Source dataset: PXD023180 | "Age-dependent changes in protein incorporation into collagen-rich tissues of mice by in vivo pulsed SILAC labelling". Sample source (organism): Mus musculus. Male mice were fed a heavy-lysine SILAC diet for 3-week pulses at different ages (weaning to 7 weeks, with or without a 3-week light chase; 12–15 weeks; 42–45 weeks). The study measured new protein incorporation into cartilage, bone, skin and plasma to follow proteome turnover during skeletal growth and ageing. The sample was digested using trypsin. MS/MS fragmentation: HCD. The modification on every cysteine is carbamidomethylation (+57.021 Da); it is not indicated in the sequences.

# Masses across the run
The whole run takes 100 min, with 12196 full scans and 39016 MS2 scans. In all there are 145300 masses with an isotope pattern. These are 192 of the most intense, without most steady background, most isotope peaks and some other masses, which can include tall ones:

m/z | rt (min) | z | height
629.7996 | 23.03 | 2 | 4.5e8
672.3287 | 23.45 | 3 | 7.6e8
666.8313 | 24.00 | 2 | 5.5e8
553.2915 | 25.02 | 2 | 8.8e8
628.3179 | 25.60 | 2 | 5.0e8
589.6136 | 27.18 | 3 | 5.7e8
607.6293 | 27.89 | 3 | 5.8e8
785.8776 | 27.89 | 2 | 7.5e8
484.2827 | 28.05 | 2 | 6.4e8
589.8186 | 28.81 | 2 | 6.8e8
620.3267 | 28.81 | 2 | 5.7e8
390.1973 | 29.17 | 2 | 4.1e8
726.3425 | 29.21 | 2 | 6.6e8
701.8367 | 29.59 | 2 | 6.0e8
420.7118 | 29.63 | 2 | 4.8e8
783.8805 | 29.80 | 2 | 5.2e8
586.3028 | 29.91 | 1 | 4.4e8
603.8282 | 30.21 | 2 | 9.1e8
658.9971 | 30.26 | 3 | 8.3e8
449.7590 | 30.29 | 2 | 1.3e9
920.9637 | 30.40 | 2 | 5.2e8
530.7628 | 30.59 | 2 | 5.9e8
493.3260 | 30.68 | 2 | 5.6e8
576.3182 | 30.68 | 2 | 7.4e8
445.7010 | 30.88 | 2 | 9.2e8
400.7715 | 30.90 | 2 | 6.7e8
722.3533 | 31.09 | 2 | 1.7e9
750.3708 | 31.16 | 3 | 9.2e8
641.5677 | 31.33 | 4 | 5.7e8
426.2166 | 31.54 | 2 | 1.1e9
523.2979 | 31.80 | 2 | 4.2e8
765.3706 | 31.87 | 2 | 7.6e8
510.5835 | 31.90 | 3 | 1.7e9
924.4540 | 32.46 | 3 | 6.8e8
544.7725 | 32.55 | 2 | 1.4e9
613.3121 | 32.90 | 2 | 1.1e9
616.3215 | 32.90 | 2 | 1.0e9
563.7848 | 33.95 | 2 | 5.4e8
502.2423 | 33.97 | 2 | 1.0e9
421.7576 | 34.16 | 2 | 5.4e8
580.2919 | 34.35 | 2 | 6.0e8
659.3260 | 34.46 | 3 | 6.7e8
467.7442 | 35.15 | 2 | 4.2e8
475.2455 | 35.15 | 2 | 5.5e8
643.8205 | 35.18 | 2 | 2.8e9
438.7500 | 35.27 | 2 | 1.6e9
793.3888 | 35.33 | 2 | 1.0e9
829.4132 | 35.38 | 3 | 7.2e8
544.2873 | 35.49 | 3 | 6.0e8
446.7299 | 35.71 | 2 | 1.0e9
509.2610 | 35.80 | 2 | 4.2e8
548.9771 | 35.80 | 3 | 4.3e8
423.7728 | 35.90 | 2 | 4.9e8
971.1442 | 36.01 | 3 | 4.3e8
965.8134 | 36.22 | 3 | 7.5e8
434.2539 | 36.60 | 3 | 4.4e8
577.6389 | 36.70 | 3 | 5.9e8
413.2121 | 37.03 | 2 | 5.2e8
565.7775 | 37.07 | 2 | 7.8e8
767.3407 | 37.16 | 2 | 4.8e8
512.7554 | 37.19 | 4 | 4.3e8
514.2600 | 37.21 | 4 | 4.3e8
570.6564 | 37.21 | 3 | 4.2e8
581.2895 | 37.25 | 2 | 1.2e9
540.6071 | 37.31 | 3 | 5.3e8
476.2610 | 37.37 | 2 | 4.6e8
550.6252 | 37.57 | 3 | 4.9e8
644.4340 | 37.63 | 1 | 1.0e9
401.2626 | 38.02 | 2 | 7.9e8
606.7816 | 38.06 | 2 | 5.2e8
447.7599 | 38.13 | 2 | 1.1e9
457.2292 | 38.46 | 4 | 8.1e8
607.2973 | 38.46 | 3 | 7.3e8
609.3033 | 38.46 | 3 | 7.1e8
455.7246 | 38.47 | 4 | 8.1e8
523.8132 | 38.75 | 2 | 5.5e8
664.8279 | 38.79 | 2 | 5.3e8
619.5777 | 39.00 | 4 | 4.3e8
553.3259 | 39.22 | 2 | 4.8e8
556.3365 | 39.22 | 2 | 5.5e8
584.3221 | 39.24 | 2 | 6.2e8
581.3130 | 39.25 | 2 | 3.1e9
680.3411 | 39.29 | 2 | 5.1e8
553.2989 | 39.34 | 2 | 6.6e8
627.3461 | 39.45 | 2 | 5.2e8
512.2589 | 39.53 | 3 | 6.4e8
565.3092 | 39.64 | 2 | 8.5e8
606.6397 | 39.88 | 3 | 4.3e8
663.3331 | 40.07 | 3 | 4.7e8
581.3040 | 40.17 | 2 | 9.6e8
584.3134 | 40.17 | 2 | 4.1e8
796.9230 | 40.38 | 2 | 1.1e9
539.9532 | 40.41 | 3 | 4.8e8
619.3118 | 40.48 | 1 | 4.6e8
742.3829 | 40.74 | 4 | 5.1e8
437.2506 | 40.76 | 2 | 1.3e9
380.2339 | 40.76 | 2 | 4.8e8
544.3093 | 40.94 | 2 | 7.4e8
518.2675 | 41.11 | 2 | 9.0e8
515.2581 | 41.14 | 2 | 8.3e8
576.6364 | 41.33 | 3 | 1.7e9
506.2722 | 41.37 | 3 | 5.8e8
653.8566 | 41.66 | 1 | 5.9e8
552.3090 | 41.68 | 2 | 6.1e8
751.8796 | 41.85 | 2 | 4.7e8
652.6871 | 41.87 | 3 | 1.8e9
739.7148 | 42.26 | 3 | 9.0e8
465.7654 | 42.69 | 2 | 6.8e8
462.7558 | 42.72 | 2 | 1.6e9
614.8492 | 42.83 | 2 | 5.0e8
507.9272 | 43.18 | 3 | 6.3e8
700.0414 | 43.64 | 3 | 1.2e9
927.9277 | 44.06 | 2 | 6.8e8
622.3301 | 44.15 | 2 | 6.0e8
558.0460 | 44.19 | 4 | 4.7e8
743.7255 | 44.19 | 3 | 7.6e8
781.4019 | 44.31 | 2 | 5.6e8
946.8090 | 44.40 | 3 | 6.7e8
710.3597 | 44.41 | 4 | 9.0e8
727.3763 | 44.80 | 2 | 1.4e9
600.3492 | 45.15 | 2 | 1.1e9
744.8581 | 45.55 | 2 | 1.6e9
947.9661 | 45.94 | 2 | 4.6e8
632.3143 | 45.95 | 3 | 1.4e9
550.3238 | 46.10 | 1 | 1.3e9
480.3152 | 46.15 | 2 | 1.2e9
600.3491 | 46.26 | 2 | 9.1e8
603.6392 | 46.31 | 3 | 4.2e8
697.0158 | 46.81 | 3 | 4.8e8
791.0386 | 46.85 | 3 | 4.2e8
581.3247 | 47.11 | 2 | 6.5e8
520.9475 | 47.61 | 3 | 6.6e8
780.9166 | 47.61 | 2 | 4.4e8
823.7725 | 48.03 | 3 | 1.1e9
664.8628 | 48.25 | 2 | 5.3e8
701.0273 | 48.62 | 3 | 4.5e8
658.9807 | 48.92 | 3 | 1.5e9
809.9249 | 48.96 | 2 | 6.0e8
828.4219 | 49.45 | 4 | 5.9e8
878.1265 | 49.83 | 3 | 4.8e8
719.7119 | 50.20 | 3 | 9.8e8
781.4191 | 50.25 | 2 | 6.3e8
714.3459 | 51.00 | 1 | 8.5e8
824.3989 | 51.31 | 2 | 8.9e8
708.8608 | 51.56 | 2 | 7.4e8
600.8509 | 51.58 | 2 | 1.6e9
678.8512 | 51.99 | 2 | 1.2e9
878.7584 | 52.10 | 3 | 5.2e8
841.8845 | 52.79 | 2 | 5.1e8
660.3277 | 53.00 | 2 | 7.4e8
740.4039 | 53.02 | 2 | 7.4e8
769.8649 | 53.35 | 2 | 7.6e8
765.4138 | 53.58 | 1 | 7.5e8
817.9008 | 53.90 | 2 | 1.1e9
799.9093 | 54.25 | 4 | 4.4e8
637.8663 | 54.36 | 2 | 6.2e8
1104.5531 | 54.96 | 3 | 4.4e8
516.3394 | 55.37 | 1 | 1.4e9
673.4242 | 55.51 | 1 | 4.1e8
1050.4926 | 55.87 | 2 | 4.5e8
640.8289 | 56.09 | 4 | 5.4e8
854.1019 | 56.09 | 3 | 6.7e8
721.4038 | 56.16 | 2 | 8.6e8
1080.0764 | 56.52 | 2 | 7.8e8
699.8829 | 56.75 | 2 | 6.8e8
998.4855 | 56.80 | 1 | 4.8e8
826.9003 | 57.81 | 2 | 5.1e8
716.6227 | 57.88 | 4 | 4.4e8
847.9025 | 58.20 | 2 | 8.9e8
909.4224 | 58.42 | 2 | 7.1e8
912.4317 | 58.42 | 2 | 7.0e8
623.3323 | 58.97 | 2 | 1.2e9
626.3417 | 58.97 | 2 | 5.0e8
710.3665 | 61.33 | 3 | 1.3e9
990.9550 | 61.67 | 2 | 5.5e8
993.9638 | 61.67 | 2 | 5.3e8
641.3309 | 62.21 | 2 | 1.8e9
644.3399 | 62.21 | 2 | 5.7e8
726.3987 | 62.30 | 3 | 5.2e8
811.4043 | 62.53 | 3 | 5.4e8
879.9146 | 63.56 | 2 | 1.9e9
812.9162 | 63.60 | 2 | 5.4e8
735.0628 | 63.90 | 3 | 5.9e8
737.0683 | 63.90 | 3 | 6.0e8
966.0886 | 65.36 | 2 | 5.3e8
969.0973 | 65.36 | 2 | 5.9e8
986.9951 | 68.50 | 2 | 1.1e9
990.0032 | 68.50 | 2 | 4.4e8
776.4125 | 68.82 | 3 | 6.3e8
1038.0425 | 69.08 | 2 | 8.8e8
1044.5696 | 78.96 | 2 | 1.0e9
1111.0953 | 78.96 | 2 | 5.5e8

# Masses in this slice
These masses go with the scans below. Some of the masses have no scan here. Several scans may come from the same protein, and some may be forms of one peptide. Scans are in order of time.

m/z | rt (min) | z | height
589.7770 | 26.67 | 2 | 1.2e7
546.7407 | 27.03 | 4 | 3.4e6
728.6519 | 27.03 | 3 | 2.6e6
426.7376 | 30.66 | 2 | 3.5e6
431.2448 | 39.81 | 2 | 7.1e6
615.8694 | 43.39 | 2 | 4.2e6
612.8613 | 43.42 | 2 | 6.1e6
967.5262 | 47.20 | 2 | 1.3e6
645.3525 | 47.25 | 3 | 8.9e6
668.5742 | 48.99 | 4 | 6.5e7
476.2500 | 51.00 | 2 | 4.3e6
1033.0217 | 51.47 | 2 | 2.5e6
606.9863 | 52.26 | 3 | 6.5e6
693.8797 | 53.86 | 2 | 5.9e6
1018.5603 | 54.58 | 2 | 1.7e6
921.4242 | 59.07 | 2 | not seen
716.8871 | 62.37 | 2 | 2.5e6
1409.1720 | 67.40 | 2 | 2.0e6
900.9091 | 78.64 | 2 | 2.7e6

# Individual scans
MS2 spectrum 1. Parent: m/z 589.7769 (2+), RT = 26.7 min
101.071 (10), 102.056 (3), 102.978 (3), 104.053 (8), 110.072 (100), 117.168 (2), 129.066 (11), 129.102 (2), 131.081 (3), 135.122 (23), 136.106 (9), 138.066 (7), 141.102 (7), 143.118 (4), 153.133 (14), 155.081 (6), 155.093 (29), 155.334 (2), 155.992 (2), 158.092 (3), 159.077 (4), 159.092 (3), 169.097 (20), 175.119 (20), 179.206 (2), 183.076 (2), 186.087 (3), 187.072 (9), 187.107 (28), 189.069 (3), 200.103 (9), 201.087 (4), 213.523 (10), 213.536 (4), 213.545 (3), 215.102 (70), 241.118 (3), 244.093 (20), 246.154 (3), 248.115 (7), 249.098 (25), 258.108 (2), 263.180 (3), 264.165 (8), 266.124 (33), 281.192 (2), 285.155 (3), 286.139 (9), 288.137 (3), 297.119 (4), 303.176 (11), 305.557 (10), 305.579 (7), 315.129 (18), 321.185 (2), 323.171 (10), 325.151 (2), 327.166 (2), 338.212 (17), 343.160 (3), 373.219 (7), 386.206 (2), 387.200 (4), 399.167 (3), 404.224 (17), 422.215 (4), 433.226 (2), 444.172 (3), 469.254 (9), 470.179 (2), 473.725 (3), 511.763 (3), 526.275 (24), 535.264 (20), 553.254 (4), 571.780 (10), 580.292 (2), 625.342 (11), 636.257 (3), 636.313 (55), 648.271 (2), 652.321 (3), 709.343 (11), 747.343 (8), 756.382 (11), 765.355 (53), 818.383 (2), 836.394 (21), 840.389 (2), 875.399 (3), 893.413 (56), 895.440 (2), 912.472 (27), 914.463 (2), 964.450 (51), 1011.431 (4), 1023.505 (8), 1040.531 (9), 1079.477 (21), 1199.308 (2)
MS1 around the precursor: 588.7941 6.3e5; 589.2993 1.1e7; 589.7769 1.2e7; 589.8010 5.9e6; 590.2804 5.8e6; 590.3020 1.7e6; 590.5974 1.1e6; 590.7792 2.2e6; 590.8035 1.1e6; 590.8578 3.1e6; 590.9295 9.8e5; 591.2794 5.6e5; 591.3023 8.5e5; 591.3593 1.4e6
Fragment annotation:
175.119  y1
303.176  y2
404.224  y3
535.264  y4
636.313  y5
765.355  y6
836.394  y7
893.413  y8
964.450  y9
1079.477  y10
215.102  b2
286.139  b3
343.160  b4
158.092  y1-NH3
387.200  y3-NH3
747.343  y6-H2O
818.383  y7-H2O
875.399  y8-H2O
473.725  y9-H2O^2
325.151  b4-H2O
187.107  a2
129.066  int. AG
159.077  int. DA-CO
183.076  int. AE-H2O
187.072  int. DA
200.103  int. AGA
201.087  int. AE
244.093  int. DAG
258.108  int. GAE
315.129  int. DAGA
101.071  immonium Q
102.056  immonium E
104.053  immonium M
Putative peptide: VDAGAETMTQR 99%

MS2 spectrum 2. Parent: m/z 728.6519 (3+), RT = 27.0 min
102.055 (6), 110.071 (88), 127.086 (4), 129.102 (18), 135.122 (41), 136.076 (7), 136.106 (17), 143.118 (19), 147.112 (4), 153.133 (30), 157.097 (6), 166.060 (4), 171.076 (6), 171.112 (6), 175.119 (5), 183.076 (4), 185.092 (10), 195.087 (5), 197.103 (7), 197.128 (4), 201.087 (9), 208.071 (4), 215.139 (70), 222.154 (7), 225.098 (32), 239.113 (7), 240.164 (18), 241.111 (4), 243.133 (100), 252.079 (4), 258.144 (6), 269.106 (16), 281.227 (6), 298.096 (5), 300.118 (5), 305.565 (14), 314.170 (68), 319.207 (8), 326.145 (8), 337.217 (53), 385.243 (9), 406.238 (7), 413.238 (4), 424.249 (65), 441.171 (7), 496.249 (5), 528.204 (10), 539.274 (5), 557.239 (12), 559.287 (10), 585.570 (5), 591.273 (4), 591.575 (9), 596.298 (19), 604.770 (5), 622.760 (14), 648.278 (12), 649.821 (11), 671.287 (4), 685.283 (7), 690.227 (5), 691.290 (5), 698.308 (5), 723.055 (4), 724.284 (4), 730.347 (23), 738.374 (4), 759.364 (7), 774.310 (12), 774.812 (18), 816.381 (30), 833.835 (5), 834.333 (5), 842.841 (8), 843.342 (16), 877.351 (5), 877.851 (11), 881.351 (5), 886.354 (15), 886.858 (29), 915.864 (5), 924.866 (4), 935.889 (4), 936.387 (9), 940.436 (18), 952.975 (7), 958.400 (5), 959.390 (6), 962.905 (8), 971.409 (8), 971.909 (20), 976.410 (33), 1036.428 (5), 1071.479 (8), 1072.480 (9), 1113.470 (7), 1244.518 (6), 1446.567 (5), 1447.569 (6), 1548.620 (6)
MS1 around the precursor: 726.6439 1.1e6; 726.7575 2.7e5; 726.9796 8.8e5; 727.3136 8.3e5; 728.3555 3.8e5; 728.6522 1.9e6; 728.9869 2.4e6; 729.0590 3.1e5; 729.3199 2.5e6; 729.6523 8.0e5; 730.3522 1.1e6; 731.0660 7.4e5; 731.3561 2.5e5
Fragment annotation:
153.133  y1
240.164  y2
337.217  y3
424.249  y4
539.274  y5
596.298  y6
759.364  y7
816.381  y8
976.410  y9
1113.470  y10
557.239  y10^2
1244.518  y11
622.760  y11^2
1446.567  y13
774.310  y14^2
842.841  y15^2
886.354  y16^2
935.889  y17^2
971.409  y18^2
243.133  b2
314.170  b3
413.238  b4
738.374  b7
940.436  b9
1071.479  b10
604.770  b11^2
135.122  y1-H2O
136.106  y1-NH3
222.154  y2-H2O
319.207  y3-H2O
406.238  y4-H2O
958.400  y9-H2O
959.390  y9-NH3
833.835  y15-H2O^2
834.333  y15-NH3^2
877.351  y16-H2O^2
877.851  y16-NH3^2
962.905  y18-NH3^2
215.139  a2
385.243  a4
143.118  int. AV-CO
157.097  int. SP-CO
171.112  int. AV
183.076  int. EA-H2O
185.092  int. SP
197.103  int. SH-CO
201.087  int. EA
225.098  int. SH
239.113  int. HT
241.111  int. MH-CO
258.144  int. AVS
269.106  int. MH
298.096  int. HC
300.118  int. DSP
326.145  int. SHT
441.171  int. HTSD
102.055  immonium E
110.071  immonium H
136.076  immonium Y
774.812  y14^2 13C
843.342  y15^2 13C
886.858  y16^2 13C
936.387  y17^2 13C
1072.480  b10 13C
1447.569  y13 13C
Putative peptide: LEAVSHTSDMHCGYGDSPSK(+6) 99%

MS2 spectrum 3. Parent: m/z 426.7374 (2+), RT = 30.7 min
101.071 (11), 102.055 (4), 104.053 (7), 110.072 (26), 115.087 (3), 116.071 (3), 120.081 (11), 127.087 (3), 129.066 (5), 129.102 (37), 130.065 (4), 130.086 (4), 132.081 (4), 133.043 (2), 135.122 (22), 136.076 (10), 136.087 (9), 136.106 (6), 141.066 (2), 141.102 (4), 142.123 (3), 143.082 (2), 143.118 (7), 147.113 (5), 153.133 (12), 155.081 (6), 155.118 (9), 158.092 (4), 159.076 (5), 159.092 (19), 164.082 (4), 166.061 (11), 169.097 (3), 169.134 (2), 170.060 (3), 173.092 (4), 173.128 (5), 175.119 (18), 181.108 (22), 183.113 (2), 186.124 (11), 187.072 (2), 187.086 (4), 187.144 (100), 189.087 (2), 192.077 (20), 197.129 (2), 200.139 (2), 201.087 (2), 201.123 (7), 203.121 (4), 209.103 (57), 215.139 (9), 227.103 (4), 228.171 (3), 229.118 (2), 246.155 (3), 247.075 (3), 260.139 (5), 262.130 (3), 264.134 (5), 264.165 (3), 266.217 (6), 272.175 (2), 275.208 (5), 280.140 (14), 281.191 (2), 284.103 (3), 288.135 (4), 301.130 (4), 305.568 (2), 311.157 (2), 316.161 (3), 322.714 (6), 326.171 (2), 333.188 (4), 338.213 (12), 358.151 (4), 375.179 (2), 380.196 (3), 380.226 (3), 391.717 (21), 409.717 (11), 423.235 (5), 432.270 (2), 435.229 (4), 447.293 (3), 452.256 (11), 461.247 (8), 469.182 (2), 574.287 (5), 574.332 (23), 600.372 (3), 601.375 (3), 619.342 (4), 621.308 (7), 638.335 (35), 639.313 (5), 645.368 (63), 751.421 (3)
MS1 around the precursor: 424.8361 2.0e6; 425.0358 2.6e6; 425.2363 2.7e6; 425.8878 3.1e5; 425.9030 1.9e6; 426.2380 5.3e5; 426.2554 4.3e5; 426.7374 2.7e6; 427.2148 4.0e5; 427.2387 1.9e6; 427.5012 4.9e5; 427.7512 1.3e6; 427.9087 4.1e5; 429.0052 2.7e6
Fragment annotation:
153.133  y1
281.191  y2
338.213  y3
452.256  y4
638.335  y5
751.421  y6
215.139  b2
135.122  y1-H2O
136.106  y1-NH3
264.165  y2-NH3
435.229  y4-NH3
621.308  y5-NH3
311.157  y5-NH3^2
197.129  b2-H2O
187.144  a2
358.151  int. WNG
101.071  immonium Q
159.092  immonium W
Putative peptide: TLWNGQK(+6) 99%

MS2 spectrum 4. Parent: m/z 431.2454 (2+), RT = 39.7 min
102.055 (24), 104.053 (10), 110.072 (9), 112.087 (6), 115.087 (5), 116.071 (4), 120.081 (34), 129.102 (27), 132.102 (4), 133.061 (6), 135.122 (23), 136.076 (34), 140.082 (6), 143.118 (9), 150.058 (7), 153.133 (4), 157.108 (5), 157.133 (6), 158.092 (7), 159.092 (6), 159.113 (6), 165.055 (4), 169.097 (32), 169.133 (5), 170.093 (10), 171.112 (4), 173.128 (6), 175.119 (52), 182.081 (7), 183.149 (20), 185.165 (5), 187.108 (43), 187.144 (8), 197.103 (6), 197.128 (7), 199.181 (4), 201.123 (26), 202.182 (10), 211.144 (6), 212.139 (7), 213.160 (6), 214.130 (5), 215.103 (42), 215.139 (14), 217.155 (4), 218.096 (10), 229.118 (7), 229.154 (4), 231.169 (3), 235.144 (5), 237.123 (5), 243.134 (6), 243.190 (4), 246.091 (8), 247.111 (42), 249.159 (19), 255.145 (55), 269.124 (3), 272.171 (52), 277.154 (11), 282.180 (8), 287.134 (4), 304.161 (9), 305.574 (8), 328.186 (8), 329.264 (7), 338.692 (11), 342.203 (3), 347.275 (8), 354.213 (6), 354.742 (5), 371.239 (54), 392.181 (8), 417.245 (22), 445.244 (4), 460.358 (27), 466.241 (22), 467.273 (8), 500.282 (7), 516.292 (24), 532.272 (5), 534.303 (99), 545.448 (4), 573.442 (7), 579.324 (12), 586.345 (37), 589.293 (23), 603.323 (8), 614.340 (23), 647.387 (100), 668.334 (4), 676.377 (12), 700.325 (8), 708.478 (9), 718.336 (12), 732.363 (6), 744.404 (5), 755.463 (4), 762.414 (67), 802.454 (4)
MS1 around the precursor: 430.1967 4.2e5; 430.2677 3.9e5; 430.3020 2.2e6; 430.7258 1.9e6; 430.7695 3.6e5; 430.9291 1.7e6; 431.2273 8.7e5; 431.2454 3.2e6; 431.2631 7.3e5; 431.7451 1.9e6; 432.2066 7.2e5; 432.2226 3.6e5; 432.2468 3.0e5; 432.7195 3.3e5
Fragment annotation:
175.119  y1
272.171  y2
371.239  y3
534.303  y4
647.387  y5
762.414  y6
215.103  b2
328.186  b3
157.108  y1-H2O
158.092  y1-NH3
255.145  y2-NH3
354.213  y3-NH3
516.292  y4-H2O
744.404  y6-H2O
187.108  a2
169.133  int. VP-CO
197.128  int. VP
201.123  int. DL-CO
229.118  int. DL
249.159  int. LY-CO
277.154  int. LY
392.181  int. DLY
112.087  immonium R-NH3
136.076  immonium Y
Putative peptide: VDLYVPR 99%

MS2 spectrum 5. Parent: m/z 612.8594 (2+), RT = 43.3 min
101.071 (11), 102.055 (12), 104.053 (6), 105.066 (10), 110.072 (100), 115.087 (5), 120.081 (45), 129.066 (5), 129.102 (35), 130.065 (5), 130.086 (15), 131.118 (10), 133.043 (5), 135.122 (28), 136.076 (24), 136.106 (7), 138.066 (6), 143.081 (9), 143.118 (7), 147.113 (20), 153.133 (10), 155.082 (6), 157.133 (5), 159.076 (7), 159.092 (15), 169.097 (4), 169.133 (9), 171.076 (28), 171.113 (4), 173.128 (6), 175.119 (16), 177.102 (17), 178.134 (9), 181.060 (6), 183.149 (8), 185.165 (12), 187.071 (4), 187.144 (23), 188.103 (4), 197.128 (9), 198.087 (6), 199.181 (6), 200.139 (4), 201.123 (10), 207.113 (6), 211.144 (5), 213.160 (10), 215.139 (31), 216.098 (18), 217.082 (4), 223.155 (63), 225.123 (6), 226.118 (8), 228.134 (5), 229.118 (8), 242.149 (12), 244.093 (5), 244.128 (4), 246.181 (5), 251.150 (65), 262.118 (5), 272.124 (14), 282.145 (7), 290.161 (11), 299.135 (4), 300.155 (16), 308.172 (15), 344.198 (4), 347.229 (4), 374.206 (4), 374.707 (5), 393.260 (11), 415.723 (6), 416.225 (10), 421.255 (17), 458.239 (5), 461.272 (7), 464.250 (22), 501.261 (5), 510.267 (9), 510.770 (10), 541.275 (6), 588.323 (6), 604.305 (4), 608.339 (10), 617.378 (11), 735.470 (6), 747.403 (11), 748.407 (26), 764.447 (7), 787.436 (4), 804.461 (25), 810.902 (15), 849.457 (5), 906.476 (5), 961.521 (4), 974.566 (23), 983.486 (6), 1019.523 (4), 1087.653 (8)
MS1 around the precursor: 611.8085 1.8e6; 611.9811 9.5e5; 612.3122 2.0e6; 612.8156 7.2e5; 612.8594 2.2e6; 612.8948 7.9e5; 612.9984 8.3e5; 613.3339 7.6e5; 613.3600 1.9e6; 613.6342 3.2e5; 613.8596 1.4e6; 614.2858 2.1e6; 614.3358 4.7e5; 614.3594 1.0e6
Fragment annotation:
147.113  y1
246.181  y2
347.229  y3
461.272  y4
608.339  y5
804.461  y7
974.566  y9
1087.653  y10
251.150  b2
308.172  b3
421.255  b4
617.378  b6
764.447  b7
129.102  y1-H2O
130.086  y1-NH3
787.436  y7-NH3
290.161  b3-H2O
961.521  b9-H2O
223.155  a2
393.260  a4
344.198  int. PVF
458.239  int. PVFN
110.072  immonium H
120.081  immonium F
Putative peptide: HLGLPVFNTVK 99%

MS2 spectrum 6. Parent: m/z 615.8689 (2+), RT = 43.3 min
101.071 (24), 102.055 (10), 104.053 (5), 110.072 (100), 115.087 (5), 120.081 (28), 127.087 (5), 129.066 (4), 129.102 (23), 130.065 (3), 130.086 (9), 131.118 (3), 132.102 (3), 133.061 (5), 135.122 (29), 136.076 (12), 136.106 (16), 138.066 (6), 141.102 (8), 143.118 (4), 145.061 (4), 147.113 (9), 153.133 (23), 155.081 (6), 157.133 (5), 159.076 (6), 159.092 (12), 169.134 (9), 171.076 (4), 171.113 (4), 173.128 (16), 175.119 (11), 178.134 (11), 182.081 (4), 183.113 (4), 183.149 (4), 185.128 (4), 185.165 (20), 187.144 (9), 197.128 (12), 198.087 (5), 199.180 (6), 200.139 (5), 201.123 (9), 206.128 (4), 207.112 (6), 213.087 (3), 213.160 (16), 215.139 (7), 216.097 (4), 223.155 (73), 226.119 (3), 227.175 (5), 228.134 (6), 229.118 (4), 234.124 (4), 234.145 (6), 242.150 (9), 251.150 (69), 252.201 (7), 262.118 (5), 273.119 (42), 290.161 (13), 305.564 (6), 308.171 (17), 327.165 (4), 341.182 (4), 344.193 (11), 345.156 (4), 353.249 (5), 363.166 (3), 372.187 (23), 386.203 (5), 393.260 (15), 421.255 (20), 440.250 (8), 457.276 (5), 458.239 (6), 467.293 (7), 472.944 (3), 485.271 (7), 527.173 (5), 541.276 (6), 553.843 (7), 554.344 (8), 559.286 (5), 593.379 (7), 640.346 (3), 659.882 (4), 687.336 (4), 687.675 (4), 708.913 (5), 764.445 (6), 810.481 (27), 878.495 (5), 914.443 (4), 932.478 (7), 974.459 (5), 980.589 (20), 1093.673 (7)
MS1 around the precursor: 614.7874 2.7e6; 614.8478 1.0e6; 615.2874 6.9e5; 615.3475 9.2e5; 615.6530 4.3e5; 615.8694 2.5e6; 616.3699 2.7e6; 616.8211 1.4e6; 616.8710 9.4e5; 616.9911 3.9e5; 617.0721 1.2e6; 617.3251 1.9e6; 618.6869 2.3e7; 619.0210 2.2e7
Against scan 5, the neutral mass is about 6.02 Da heavier. The peaks in common include that scan's b2, b3, b4 and b7. Shifted by that mass: scan 5's y1 to 153.133, y2 to 252.201, y3 to 353.249, y4 to 467.293, y7 to 810.481.
Fragment annotation:
153.133  y1
252.201  y2
353.249  y3
467.293  y4
810.481  y7
980.589  y9
1093.673  y10
251.150  b2
308.171  b3
421.255  b4
764.445  b7
878.495  b8
135.122  y1-H2O
136.106  y1-NH3
290.161  b3-H2O
223.155  a2
393.260  a4
143.118  int. LG-CO
169.134  int. PV-CO
171.113  int. LG
173.128  int. TV-CO
183.113  int. TV-H2O
197.128  int. PV
198.087  int. NT-H2O
201.123  int. TV
216.097  int. NT
234.124  int. FN-CO
262.118  int. FN
345.156  int. FNT-H2O
363.166  int. FNT
458.239  int. PVFN
559.286  int. PVFNT
110.072  immonium H
120.081  immonium F
Putative peptide: HLGLPVFNTVK(+6) 99%

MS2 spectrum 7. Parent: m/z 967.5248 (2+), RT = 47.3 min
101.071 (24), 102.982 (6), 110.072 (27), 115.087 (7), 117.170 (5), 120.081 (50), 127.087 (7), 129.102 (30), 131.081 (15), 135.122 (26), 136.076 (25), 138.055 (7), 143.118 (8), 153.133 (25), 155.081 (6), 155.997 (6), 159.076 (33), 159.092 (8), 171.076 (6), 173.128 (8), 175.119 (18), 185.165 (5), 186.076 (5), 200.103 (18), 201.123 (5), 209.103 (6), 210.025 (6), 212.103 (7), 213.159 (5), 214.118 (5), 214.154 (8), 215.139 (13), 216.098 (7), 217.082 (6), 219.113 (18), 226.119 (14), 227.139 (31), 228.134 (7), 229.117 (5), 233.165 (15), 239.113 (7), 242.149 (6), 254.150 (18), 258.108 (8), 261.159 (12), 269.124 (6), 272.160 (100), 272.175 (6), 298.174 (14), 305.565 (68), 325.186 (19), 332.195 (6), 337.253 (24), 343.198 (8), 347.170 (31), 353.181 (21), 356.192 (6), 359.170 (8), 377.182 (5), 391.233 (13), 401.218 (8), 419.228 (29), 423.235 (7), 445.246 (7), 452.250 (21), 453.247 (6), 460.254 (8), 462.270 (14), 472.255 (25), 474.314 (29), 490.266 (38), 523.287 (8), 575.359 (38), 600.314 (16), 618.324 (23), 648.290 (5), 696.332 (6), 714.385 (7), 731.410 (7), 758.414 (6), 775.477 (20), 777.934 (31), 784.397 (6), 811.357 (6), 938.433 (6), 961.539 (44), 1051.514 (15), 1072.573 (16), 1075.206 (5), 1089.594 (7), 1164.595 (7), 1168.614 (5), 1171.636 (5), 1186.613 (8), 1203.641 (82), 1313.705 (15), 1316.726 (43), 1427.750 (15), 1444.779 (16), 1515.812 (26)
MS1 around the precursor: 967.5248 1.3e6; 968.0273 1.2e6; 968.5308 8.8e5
Fragment annotation:
153.133  y1
337.253  y3
474.314  y4
575.359  y5
775.477  y7
961.539  y9
1089.594  y10
1203.641  y11
1316.726  y12
1444.779  y13
1515.812  y14
758.414  y14^2
159.076  b2
272.160  b3
419.228  b4
490.266  b5
618.324  b6
731.410  b7
135.122  y1-H2O
1072.573  y10-NH3
1186.613  y11-NH3
1427.750  y13-NH3
254.150  b3-H2O
401.218  b4-H2O
472.255  b5-H2O
600.314  b6-H2O
714.385  b7-NH3
131.081  a2
391.233  a4
462.270  a5
173.128  int. SI-CO
200.103  int. AQ
201.123  int. SI
209.103  int. HA
214.154  int. QI-CO
215.139  int. IT
217.082  int. ES
219.113  int. FA
228.134  int. IN
233.165  int. LF-CO
239.113  int. TH
242.149  int. QI
261.159  int. LF
332.195  int. ALF
347.170  int. FAQ
356.192  int. QIN
423.235  int. ITHA
460.254  int. LFAQ
101.071  immonium Q
110.072  immonium H
120.081  immonium F
Putative peptide: SALFAQINQGESITHALK(+6) 99%

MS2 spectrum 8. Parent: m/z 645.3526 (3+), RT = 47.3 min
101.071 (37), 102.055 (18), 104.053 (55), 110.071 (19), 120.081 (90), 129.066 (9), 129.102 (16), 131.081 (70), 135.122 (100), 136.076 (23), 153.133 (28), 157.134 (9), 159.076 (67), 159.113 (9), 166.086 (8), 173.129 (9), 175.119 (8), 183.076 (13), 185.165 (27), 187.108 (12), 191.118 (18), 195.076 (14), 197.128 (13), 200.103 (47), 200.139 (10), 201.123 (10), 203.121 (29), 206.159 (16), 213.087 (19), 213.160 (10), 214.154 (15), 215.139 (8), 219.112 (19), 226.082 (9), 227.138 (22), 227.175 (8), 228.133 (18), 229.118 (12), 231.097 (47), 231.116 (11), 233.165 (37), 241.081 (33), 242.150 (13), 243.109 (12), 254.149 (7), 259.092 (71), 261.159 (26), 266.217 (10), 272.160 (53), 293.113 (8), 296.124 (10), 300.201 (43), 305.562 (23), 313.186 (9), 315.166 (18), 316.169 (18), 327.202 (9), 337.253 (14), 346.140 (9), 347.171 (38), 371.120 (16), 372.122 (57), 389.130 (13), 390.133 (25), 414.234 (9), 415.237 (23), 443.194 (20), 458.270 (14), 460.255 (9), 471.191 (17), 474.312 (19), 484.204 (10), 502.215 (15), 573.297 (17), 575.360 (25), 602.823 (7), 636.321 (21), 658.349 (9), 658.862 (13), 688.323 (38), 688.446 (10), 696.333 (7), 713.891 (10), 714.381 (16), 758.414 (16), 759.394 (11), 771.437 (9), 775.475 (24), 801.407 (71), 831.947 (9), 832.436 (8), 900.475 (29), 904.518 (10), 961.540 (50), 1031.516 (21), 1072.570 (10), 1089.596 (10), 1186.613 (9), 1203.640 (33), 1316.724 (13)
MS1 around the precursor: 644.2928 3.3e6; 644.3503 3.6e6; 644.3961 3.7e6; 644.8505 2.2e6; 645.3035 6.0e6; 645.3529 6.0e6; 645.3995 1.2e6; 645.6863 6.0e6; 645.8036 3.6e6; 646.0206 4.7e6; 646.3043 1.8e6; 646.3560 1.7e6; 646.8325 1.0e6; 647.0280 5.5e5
Same neutral mass as scan 7, at another charge and at about the same time. Shared peaks include that scan's y4, y5, y7, y9, y10, y11, y12 and y14^2.
Fragment annotation:
153.133  y1
266.217  y2
337.253  y3
474.312  y4
575.360  y5
688.446  y6
775.475  y7
904.518  y8
961.540  y9
1089.596  y10
1203.640  y11
1316.724  y12
658.862  y12^2
758.414  y14^2
831.947  y15^2
159.076  b2
272.160  b3
135.122  y1-H2O
1072.570  y10-NH3
1186.613  y11-NH3
713.891  y13-H2O^2
254.149  b3-H2O
714.381  b7-NH3
131.081  a2
313.186  int. AQI
347.171  int. FAQ
460.255  int. LFAQ
101.071  immonium Q
102.055  immonium E
110.071  immonium H
120.081  immonium F
Putative peptide: SALFAQINQGESITHALK(+6) 99%

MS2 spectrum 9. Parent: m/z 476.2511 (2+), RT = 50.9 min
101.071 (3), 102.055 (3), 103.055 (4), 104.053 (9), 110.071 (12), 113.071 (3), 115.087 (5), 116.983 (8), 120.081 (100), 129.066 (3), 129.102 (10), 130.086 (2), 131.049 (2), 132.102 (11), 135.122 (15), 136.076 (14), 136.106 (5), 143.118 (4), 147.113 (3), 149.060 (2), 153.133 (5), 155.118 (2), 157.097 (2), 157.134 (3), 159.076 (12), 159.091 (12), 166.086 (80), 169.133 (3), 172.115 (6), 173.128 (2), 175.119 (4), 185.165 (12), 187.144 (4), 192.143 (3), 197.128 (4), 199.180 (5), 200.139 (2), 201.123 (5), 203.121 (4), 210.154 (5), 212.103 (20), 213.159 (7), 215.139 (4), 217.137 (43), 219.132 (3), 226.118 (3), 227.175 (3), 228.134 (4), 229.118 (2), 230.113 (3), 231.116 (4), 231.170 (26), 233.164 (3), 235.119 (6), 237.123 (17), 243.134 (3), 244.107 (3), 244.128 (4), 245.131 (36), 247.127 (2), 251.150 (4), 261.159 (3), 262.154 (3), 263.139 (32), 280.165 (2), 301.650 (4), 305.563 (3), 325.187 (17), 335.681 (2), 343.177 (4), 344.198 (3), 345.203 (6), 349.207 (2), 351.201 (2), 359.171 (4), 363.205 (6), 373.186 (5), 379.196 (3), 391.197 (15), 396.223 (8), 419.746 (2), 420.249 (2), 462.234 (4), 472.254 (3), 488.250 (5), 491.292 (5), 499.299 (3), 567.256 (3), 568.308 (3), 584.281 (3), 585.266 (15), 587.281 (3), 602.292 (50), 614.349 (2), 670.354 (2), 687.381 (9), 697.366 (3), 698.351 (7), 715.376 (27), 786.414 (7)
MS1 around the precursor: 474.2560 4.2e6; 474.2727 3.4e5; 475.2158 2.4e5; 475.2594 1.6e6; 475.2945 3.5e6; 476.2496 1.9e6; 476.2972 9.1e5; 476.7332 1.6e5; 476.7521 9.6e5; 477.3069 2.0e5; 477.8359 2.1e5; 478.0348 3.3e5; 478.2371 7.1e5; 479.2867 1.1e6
Fragment annotation:
166.086  y1
237.123  y2
129.066  b2
228.134  b3
325.187  b4
488.250  b5
715.376  b7
786.414  b8
697.366  b7-H2O
698.351  b7-NH3
101.071  a2
200.139  a3
687.381  a7
391.197  int. YVQ
462.234  int. YVQA
120.081  immonium F
136.076  immonium Y
Putative peptide: GAVPYVQAF 98%

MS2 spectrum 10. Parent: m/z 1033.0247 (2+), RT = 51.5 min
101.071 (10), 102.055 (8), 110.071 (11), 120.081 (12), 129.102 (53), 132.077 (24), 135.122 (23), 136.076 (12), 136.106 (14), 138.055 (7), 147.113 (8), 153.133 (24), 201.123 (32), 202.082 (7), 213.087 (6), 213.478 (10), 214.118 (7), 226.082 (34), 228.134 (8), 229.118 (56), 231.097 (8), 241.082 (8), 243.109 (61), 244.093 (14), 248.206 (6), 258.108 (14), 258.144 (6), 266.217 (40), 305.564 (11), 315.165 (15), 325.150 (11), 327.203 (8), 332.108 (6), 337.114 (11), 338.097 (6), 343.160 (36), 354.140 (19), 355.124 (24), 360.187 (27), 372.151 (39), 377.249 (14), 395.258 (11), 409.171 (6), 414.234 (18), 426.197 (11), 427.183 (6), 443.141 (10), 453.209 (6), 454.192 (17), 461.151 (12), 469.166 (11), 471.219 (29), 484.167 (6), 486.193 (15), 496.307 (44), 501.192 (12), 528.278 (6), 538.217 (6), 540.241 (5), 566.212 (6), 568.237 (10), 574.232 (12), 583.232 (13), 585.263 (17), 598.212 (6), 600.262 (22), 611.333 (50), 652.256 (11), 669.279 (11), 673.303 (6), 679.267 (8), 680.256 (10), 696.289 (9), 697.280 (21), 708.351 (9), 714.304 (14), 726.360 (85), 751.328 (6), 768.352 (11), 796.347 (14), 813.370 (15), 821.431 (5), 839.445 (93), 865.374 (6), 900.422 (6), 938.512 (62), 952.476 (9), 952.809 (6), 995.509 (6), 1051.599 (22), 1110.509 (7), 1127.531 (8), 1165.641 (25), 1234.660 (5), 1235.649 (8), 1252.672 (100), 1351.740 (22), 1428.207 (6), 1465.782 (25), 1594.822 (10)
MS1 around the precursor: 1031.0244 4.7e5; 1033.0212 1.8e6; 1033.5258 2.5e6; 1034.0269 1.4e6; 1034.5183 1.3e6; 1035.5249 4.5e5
Fragment annotation:
153.133  y1
266.217  y2
395.258  y3
496.307  y4
611.333  y5
726.360  y6
839.445  y7
938.512  y8
1051.599  y9
1165.641  y10
1252.672  y11
1351.740  y12
1465.782  y13
1594.822  y14
229.118  b2
343.160  b3
471.219  b4
600.262  b5
714.304  b6
813.370  b7
1127.531  b10
135.122  y1-H2O
136.106  y1-NH3
248.206  y2-H2O
377.249  y3-H2O
708.351  y6-H2O
821.431  y7-H2O
1234.660  y11-H2O
1235.649  y11-NH3
325.150  b3-H2O
453.209  b4-H2O
454.192  b4-NH3
583.232  b5-NH3
696.289  b6-H2O
697.280  b6-NH3
796.347  b7-NH3
1110.509  b10-NH3
201.123  a2
315.165  a3
202.082  int. SN
213.087  int. TE-H2O
214.118  int. NV
226.082  int. EN-H2O
228.134  int. NL
231.097  int. TE
243.109  int. NQ
244.093  int. EN
258.108  int. QE
327.203  int. NLV
332.108  int. DDT
354.140  int. ENQ-H2O
372.151  int. ENQ
414.234  int. VSNL
461.151  int. DDTE
486.193  int. NQEN
501.192  int. ENQE
101.071  immonium Q
102.055  immonium E
Putative peptide: VENQENVSNLVIDDTELK(+6) 99%

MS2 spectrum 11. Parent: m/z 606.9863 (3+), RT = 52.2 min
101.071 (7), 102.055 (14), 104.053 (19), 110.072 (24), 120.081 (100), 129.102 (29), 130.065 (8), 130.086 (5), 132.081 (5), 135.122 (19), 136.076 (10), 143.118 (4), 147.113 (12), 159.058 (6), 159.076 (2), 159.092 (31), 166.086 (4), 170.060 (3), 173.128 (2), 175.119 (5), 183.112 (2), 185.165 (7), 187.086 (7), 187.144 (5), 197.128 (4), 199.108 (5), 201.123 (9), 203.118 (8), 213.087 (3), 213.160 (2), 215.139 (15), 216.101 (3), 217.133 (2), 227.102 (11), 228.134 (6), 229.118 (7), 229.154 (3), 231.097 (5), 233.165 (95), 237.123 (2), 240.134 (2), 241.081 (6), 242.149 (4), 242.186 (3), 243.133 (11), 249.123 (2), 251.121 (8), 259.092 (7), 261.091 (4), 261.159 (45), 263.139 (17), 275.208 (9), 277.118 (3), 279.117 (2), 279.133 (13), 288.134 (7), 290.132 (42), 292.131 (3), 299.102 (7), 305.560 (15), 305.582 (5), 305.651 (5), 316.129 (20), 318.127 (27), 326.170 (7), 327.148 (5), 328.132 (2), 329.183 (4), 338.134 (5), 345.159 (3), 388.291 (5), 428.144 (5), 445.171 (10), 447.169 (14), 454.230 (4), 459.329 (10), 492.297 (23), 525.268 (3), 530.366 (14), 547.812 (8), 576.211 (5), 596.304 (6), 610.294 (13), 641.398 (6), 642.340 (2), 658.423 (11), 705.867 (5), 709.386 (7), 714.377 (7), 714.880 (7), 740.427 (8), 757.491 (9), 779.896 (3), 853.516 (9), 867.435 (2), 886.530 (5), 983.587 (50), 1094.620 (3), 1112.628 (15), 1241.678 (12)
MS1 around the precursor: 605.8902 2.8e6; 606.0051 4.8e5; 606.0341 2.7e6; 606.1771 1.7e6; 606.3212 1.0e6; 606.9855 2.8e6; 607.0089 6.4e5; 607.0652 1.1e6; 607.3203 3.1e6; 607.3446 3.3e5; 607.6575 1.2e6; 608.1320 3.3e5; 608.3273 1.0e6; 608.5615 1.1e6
Fragment annotation:
147.113  y1
275.208  y2
388.291  y3
459.329  y4
530.366  y5
658.423  y6
757.491  y7
886.530  y8
983.587  y9
492.297  y9^2
1112.628  y10
1241.678  y11
714.377  y12^2
779.896  y13^2
261.159  b2
129.102  y1-H2O
130.086  y1-NH3
641.398  y6-NH3
1094.620  y10-H2O
547.812  y10-H2O^2
705.867  y12-NH3^2
233.165  a2
199.108  int. EP-CO
201.123  int. EV-CO
227.102  int. EP
228.134  int. VQ
229.118  int. EV
231.097  int. EE-CO
241.081  int. EE-H2O
242.186  int. LK
251.121  int. FM-CO
259.092  int. EE
279.117  int. FM
288.134  int. WE-CO
290.132  int. MW-CO
316.129  int. WE
318.127  int. MW
326.170  int. PEV
445.171  int. WEE
447.169  int. MWE
454.230  int. PEVQ
525.268  int. PEVQA
576.211  int. MWEE
596.304  int. PEVQAA
101.071  immonium Q
102.055  immonium E
104.053  immonium M
120.081  immonium F
159.092  immonium W
714.880  y12^2 13C
Putative peptide: LFMWEEPEVQAALKK 99%

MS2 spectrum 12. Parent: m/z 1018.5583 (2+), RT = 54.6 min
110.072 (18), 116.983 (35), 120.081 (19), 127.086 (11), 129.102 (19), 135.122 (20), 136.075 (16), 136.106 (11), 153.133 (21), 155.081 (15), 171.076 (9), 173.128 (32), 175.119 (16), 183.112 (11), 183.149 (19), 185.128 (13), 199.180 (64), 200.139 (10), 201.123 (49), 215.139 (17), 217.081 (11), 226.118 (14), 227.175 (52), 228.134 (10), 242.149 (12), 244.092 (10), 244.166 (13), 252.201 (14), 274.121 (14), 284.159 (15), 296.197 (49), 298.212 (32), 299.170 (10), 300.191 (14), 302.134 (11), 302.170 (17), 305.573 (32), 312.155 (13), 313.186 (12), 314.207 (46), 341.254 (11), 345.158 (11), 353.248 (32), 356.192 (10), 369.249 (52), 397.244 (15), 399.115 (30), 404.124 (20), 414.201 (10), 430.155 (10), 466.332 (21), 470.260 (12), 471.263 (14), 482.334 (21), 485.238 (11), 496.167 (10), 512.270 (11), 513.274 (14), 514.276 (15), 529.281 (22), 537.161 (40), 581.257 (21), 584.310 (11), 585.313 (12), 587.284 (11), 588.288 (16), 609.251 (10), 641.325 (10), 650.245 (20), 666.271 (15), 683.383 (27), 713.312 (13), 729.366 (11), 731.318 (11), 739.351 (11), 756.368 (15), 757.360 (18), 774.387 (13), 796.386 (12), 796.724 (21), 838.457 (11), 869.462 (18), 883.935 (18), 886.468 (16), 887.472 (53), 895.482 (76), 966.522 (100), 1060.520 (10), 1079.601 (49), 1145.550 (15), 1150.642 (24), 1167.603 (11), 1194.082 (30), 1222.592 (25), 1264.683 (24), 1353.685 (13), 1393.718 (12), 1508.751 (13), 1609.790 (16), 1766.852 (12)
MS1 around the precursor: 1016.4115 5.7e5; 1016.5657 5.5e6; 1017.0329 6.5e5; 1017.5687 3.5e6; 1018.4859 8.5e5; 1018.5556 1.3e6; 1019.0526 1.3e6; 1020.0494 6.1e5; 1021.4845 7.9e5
Fragment annotation:
153.133  y1
252.201  y2
353.248  y3
466.332  y4
838.457  y7
895.482  y8
966.522  y9
1079.601  y10
1150.642  y11
1264.683  y12
1393.718  y13
1508.751  y14
1609.790  y15
227.175  b2
314.207  b3
135.122  y1-H2O
136.106  y1-NH3
296.197  b3-H2O
199.180  a2
242.149  int. LAG
284.159  int. SLT-H2O
299.170  int. NAL
302.170  int. SLT
313.186  int. ALAG
356.192  int. LAGN
430.155  int. DENA
Putative peptide: LISLTDENALAGNEELTVK(+6) 90%

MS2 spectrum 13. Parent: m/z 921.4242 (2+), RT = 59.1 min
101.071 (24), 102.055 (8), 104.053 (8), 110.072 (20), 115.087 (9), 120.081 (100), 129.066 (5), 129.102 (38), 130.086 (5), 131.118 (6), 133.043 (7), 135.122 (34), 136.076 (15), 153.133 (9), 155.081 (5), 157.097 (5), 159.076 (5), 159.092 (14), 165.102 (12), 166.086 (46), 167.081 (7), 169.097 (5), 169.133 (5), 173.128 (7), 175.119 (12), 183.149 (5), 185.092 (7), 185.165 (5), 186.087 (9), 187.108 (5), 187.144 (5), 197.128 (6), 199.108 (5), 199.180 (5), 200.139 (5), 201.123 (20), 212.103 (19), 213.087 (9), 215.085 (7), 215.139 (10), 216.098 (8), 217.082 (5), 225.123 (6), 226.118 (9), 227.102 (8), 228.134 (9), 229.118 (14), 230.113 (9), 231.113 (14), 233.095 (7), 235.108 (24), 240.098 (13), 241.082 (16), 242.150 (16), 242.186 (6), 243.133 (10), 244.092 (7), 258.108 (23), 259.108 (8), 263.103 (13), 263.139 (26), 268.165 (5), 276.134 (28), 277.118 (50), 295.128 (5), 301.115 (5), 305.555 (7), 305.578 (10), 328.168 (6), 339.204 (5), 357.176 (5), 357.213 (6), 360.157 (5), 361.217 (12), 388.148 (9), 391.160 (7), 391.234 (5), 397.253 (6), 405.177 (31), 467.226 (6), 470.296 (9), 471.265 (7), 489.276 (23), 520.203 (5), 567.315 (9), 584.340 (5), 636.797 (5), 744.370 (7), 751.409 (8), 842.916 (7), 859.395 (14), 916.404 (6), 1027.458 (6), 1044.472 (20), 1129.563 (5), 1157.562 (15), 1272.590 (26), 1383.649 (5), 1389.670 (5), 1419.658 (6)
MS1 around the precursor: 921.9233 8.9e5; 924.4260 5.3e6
Fragment annotation:
166.086  y1
295.128  y2
242.186  b2
357.213  b3
470.296  b4
584.340  b5
744.370  b6
859.395  b7
1044.472  b9
1157.562  b10
1272.590  b11
636.797  b11^2
1419.658  b12
277.118  y2-H2O
405.177  y3-H2O
339.204  b3-H2O
567.315  b5-NH3
1027.458  b9-NH3
1129.563  a10
301.115  int. DGQ
357.176  int. QLD
391.160  int. DFQ
520.203  int. DFQE
101.071  immonium Q
102.055  immonium E
120.081  immonium F
133.043  immonium C(cam)
Putative peptide: KLDLNCDGQLDFQEF 99%

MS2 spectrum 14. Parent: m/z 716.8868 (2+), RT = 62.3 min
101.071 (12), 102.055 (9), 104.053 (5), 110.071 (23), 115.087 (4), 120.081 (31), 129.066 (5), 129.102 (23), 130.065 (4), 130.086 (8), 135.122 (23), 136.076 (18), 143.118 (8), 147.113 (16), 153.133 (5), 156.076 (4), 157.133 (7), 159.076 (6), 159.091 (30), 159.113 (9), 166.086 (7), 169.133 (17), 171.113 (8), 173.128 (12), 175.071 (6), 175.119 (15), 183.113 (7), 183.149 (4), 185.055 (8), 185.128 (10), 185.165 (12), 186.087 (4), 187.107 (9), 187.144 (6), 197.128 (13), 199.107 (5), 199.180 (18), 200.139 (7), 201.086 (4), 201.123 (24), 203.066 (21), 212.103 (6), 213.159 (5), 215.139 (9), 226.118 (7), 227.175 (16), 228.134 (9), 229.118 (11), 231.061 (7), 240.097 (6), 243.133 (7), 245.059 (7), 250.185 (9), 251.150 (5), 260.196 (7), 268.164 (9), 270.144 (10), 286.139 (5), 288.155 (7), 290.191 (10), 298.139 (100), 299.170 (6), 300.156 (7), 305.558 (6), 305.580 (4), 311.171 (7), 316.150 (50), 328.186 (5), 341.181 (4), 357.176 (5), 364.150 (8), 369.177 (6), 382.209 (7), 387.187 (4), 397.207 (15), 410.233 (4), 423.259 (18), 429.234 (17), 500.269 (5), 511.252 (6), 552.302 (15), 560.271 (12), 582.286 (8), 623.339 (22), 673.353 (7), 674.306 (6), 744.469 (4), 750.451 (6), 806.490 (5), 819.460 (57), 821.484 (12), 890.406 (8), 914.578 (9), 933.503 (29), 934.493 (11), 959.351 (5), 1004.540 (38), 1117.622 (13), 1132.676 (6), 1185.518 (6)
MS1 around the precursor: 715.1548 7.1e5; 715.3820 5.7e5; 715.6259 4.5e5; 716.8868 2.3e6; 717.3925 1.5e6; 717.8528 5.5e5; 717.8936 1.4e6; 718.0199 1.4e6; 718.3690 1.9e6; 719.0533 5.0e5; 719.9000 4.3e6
Fragment annotation:
147.113  y1
260.196  y2
423.259  y3
552.302  y4
623.339  y5
819.460  y7
410.233  y7^2
933.503  y8
1004.540  y9
1117.622  y10
203.066  b2
316.150  b3
429.234  b4
500.269  b5
129.102  y1-H2O
130.086  y1-NH3
185.055  b2-H2O
298.139  b3-H2O
175.071  a2
288.155  a3
268.164  int. PVA
299.170  int. LAN
300.156  int. VAE
311.171  int. NPV
364.150  int. AEY
382.209  int. ANPV
397.207  int. PVAE
560.271  int. PVAEY
673.353  int. PVAEYL
102.055  immonium E
136.076  immonium Y
Putative peptide: DSLLANPVAEYLK 99%

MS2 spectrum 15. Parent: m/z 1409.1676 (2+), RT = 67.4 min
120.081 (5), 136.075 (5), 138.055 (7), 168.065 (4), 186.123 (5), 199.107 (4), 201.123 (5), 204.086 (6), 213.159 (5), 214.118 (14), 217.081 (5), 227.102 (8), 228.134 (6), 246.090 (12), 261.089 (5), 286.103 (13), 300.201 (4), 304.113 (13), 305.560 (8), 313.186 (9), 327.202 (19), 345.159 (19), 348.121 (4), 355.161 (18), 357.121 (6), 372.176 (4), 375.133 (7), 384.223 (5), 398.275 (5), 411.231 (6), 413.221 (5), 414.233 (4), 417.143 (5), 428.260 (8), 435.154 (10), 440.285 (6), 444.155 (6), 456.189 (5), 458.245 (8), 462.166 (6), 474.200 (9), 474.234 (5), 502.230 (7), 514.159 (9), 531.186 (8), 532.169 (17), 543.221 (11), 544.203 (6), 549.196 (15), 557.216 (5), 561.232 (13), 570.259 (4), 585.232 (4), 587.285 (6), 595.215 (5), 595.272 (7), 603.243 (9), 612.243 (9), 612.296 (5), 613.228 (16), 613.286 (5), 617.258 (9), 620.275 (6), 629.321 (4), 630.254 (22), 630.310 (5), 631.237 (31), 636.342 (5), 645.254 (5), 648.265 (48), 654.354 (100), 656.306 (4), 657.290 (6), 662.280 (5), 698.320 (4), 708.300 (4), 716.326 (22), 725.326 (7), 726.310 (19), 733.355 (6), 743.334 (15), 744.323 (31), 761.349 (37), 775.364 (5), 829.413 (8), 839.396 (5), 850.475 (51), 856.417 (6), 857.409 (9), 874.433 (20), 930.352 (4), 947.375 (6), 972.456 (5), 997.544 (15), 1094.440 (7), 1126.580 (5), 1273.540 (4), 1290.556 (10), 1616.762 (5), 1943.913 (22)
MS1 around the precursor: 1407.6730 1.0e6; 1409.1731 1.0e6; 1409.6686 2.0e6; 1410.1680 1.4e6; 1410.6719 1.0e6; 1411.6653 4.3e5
Fragment annotation:
300.201  y2
428.260  y3
654.354  y5
850.475  y7
997.544  y8
1126.580  y9
1616.762  y14
1943.913  y17
972.456  y17^2
304.113  b3
435.154  b4
549.196  b5
648.265  b6
761.349  b7
874.433  b8
411.231  y3-NH3
636.342  y5-H2O
286.103  b3-H2O
417.143  b4-H2O
531.186  b5-H2O
532.169  b5-NH3
630.254  b6-H2O
631.237  b6-NH3
743.334  b7-H2O
744.323  b7-NH3
856.417  b8-H2O
857.409  b8-NH3
733.355  a7
186.123  int. NV-CO
199.107  int. PT
213.159  int. VL
214.118  int. NV
217.081  int. SE
227.102  int. PE
246.090  int. MN
261.089  int. EM
327.202  int. NVL
345.159  int. MNV
348.121  int. SEM
355.161  int. PEQ
357.121  int. EMN-H2O
375.133  int. EMN
440.285  int. NVLI
458.245  int. MNVL
462.166  int. SEMN
474.200  int. EMNV
502.230  int. PEQF
557.216  int. PTEGGD
120.081  immonium F
Putative peptide: SSEMNVLIPTEGGDFNEFPVPEQFK(+6) 99%

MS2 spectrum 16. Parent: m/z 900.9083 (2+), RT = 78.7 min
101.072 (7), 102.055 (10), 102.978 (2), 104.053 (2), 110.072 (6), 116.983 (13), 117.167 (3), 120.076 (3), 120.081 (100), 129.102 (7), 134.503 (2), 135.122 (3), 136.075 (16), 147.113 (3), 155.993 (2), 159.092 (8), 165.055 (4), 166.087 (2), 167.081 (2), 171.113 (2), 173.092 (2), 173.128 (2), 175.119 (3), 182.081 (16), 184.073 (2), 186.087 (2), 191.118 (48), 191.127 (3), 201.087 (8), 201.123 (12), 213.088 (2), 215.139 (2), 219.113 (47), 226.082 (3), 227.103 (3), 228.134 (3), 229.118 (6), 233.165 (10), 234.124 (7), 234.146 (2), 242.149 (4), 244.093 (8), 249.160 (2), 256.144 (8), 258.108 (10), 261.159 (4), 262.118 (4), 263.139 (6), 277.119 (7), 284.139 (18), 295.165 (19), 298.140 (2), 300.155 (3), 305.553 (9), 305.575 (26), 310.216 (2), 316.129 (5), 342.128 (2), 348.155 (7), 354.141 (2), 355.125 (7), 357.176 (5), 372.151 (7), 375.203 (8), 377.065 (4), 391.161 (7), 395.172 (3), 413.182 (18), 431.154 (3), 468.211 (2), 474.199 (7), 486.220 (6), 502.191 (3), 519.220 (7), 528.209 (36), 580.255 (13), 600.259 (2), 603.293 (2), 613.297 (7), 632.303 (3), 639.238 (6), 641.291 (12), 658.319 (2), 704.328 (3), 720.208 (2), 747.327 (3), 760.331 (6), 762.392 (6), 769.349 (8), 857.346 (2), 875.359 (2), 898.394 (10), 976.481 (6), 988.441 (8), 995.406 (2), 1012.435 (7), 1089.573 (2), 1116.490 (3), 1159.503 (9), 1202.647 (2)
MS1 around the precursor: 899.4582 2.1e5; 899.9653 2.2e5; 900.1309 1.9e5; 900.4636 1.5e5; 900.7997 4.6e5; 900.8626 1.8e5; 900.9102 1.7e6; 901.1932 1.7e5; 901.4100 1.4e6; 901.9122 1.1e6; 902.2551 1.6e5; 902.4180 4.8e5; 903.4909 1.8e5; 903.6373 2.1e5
Fragment annotation:
182.081  y1
295.165  y2
219.113  b2
348.155  b3
760.331  b6
875.359  b7
988.441  b8
1116.490  b9
857.346  b7-H2O
191.118  a2
354.141  int. QEN-H2O
357.176  int. DIQ
372.151  int. QEN
375.203  int. NFL
391.161  int. ENF
395.172  int. EPW-H2O
413.182  int. EPW
431.154  int. WED
486.220  int. EDIQ
519.220  int. QENF
528.209  int. PWED
641.291  int. PWEDI
769.349  int. PWEDIQ
101.072  immonium Q
102.055  immonium E
120.081  immonium F
136.075  immonium Y
159.092  immonium W
Putative peptide: AFEPWEDIQENFLY 99%

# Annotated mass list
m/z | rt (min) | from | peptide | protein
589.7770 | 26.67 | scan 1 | VDAGAETMTQR | Ak1
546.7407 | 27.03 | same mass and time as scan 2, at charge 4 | LEAVSHTSDMHCGYGDSPSK(+6) | Cap1
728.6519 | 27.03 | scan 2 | LEAVSHTSDMHCGYGDSPSK(+6) | Cap1
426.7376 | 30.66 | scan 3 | TLWNGQK(+6) | Cap1
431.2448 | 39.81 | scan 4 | VDLYVPR | Rps21
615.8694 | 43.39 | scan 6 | HLGLPVFNTVK(+6) | Suclg1
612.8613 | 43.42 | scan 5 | HLGLPVFNTVK | Suclg1
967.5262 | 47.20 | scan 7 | SALFAQINQGESITHALK(+6) | Cap1
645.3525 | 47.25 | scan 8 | SALFAQINQGESITHALK(+6) | Cap1
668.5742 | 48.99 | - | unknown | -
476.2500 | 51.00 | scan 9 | GAVPYVQAF | Cap1
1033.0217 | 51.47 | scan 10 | VENQENVSNLVIDDTELK(+6) | Cap1
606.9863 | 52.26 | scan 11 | LFMWEEPEVQAALKK | Apobec2
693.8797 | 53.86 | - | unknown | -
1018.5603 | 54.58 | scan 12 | LISLTDENALAGNEELTVK(+6) | Hsp90b1
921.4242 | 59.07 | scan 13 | KLDLNCDGQLDFQEF | S100a11
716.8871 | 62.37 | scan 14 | DSLLANPVAEYLK | Cap1
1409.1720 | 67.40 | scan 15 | SSEMNVLIPTEGGDFNEFPVPEQFK(+6) | Cap1
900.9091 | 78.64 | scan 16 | AFEPWEDIQENFLY | Apobec2

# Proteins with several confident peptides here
- Scans 2, 3, 7, 8, 9, 10, 14 and 15: 7 peptides of Adenylyl cyclase-associated protein 1 (Cap1, P40124). These scans cover residues 18-59, 254-271, 330-347 and 433-464 of its 474 residues.
- Scans 11 and 16: 2 peptides of C->U-editing enzyme APOBEC-2 (Apobec2, Q9WV35). These scans cover residues 154-168 and 201-214 of its 224 residues.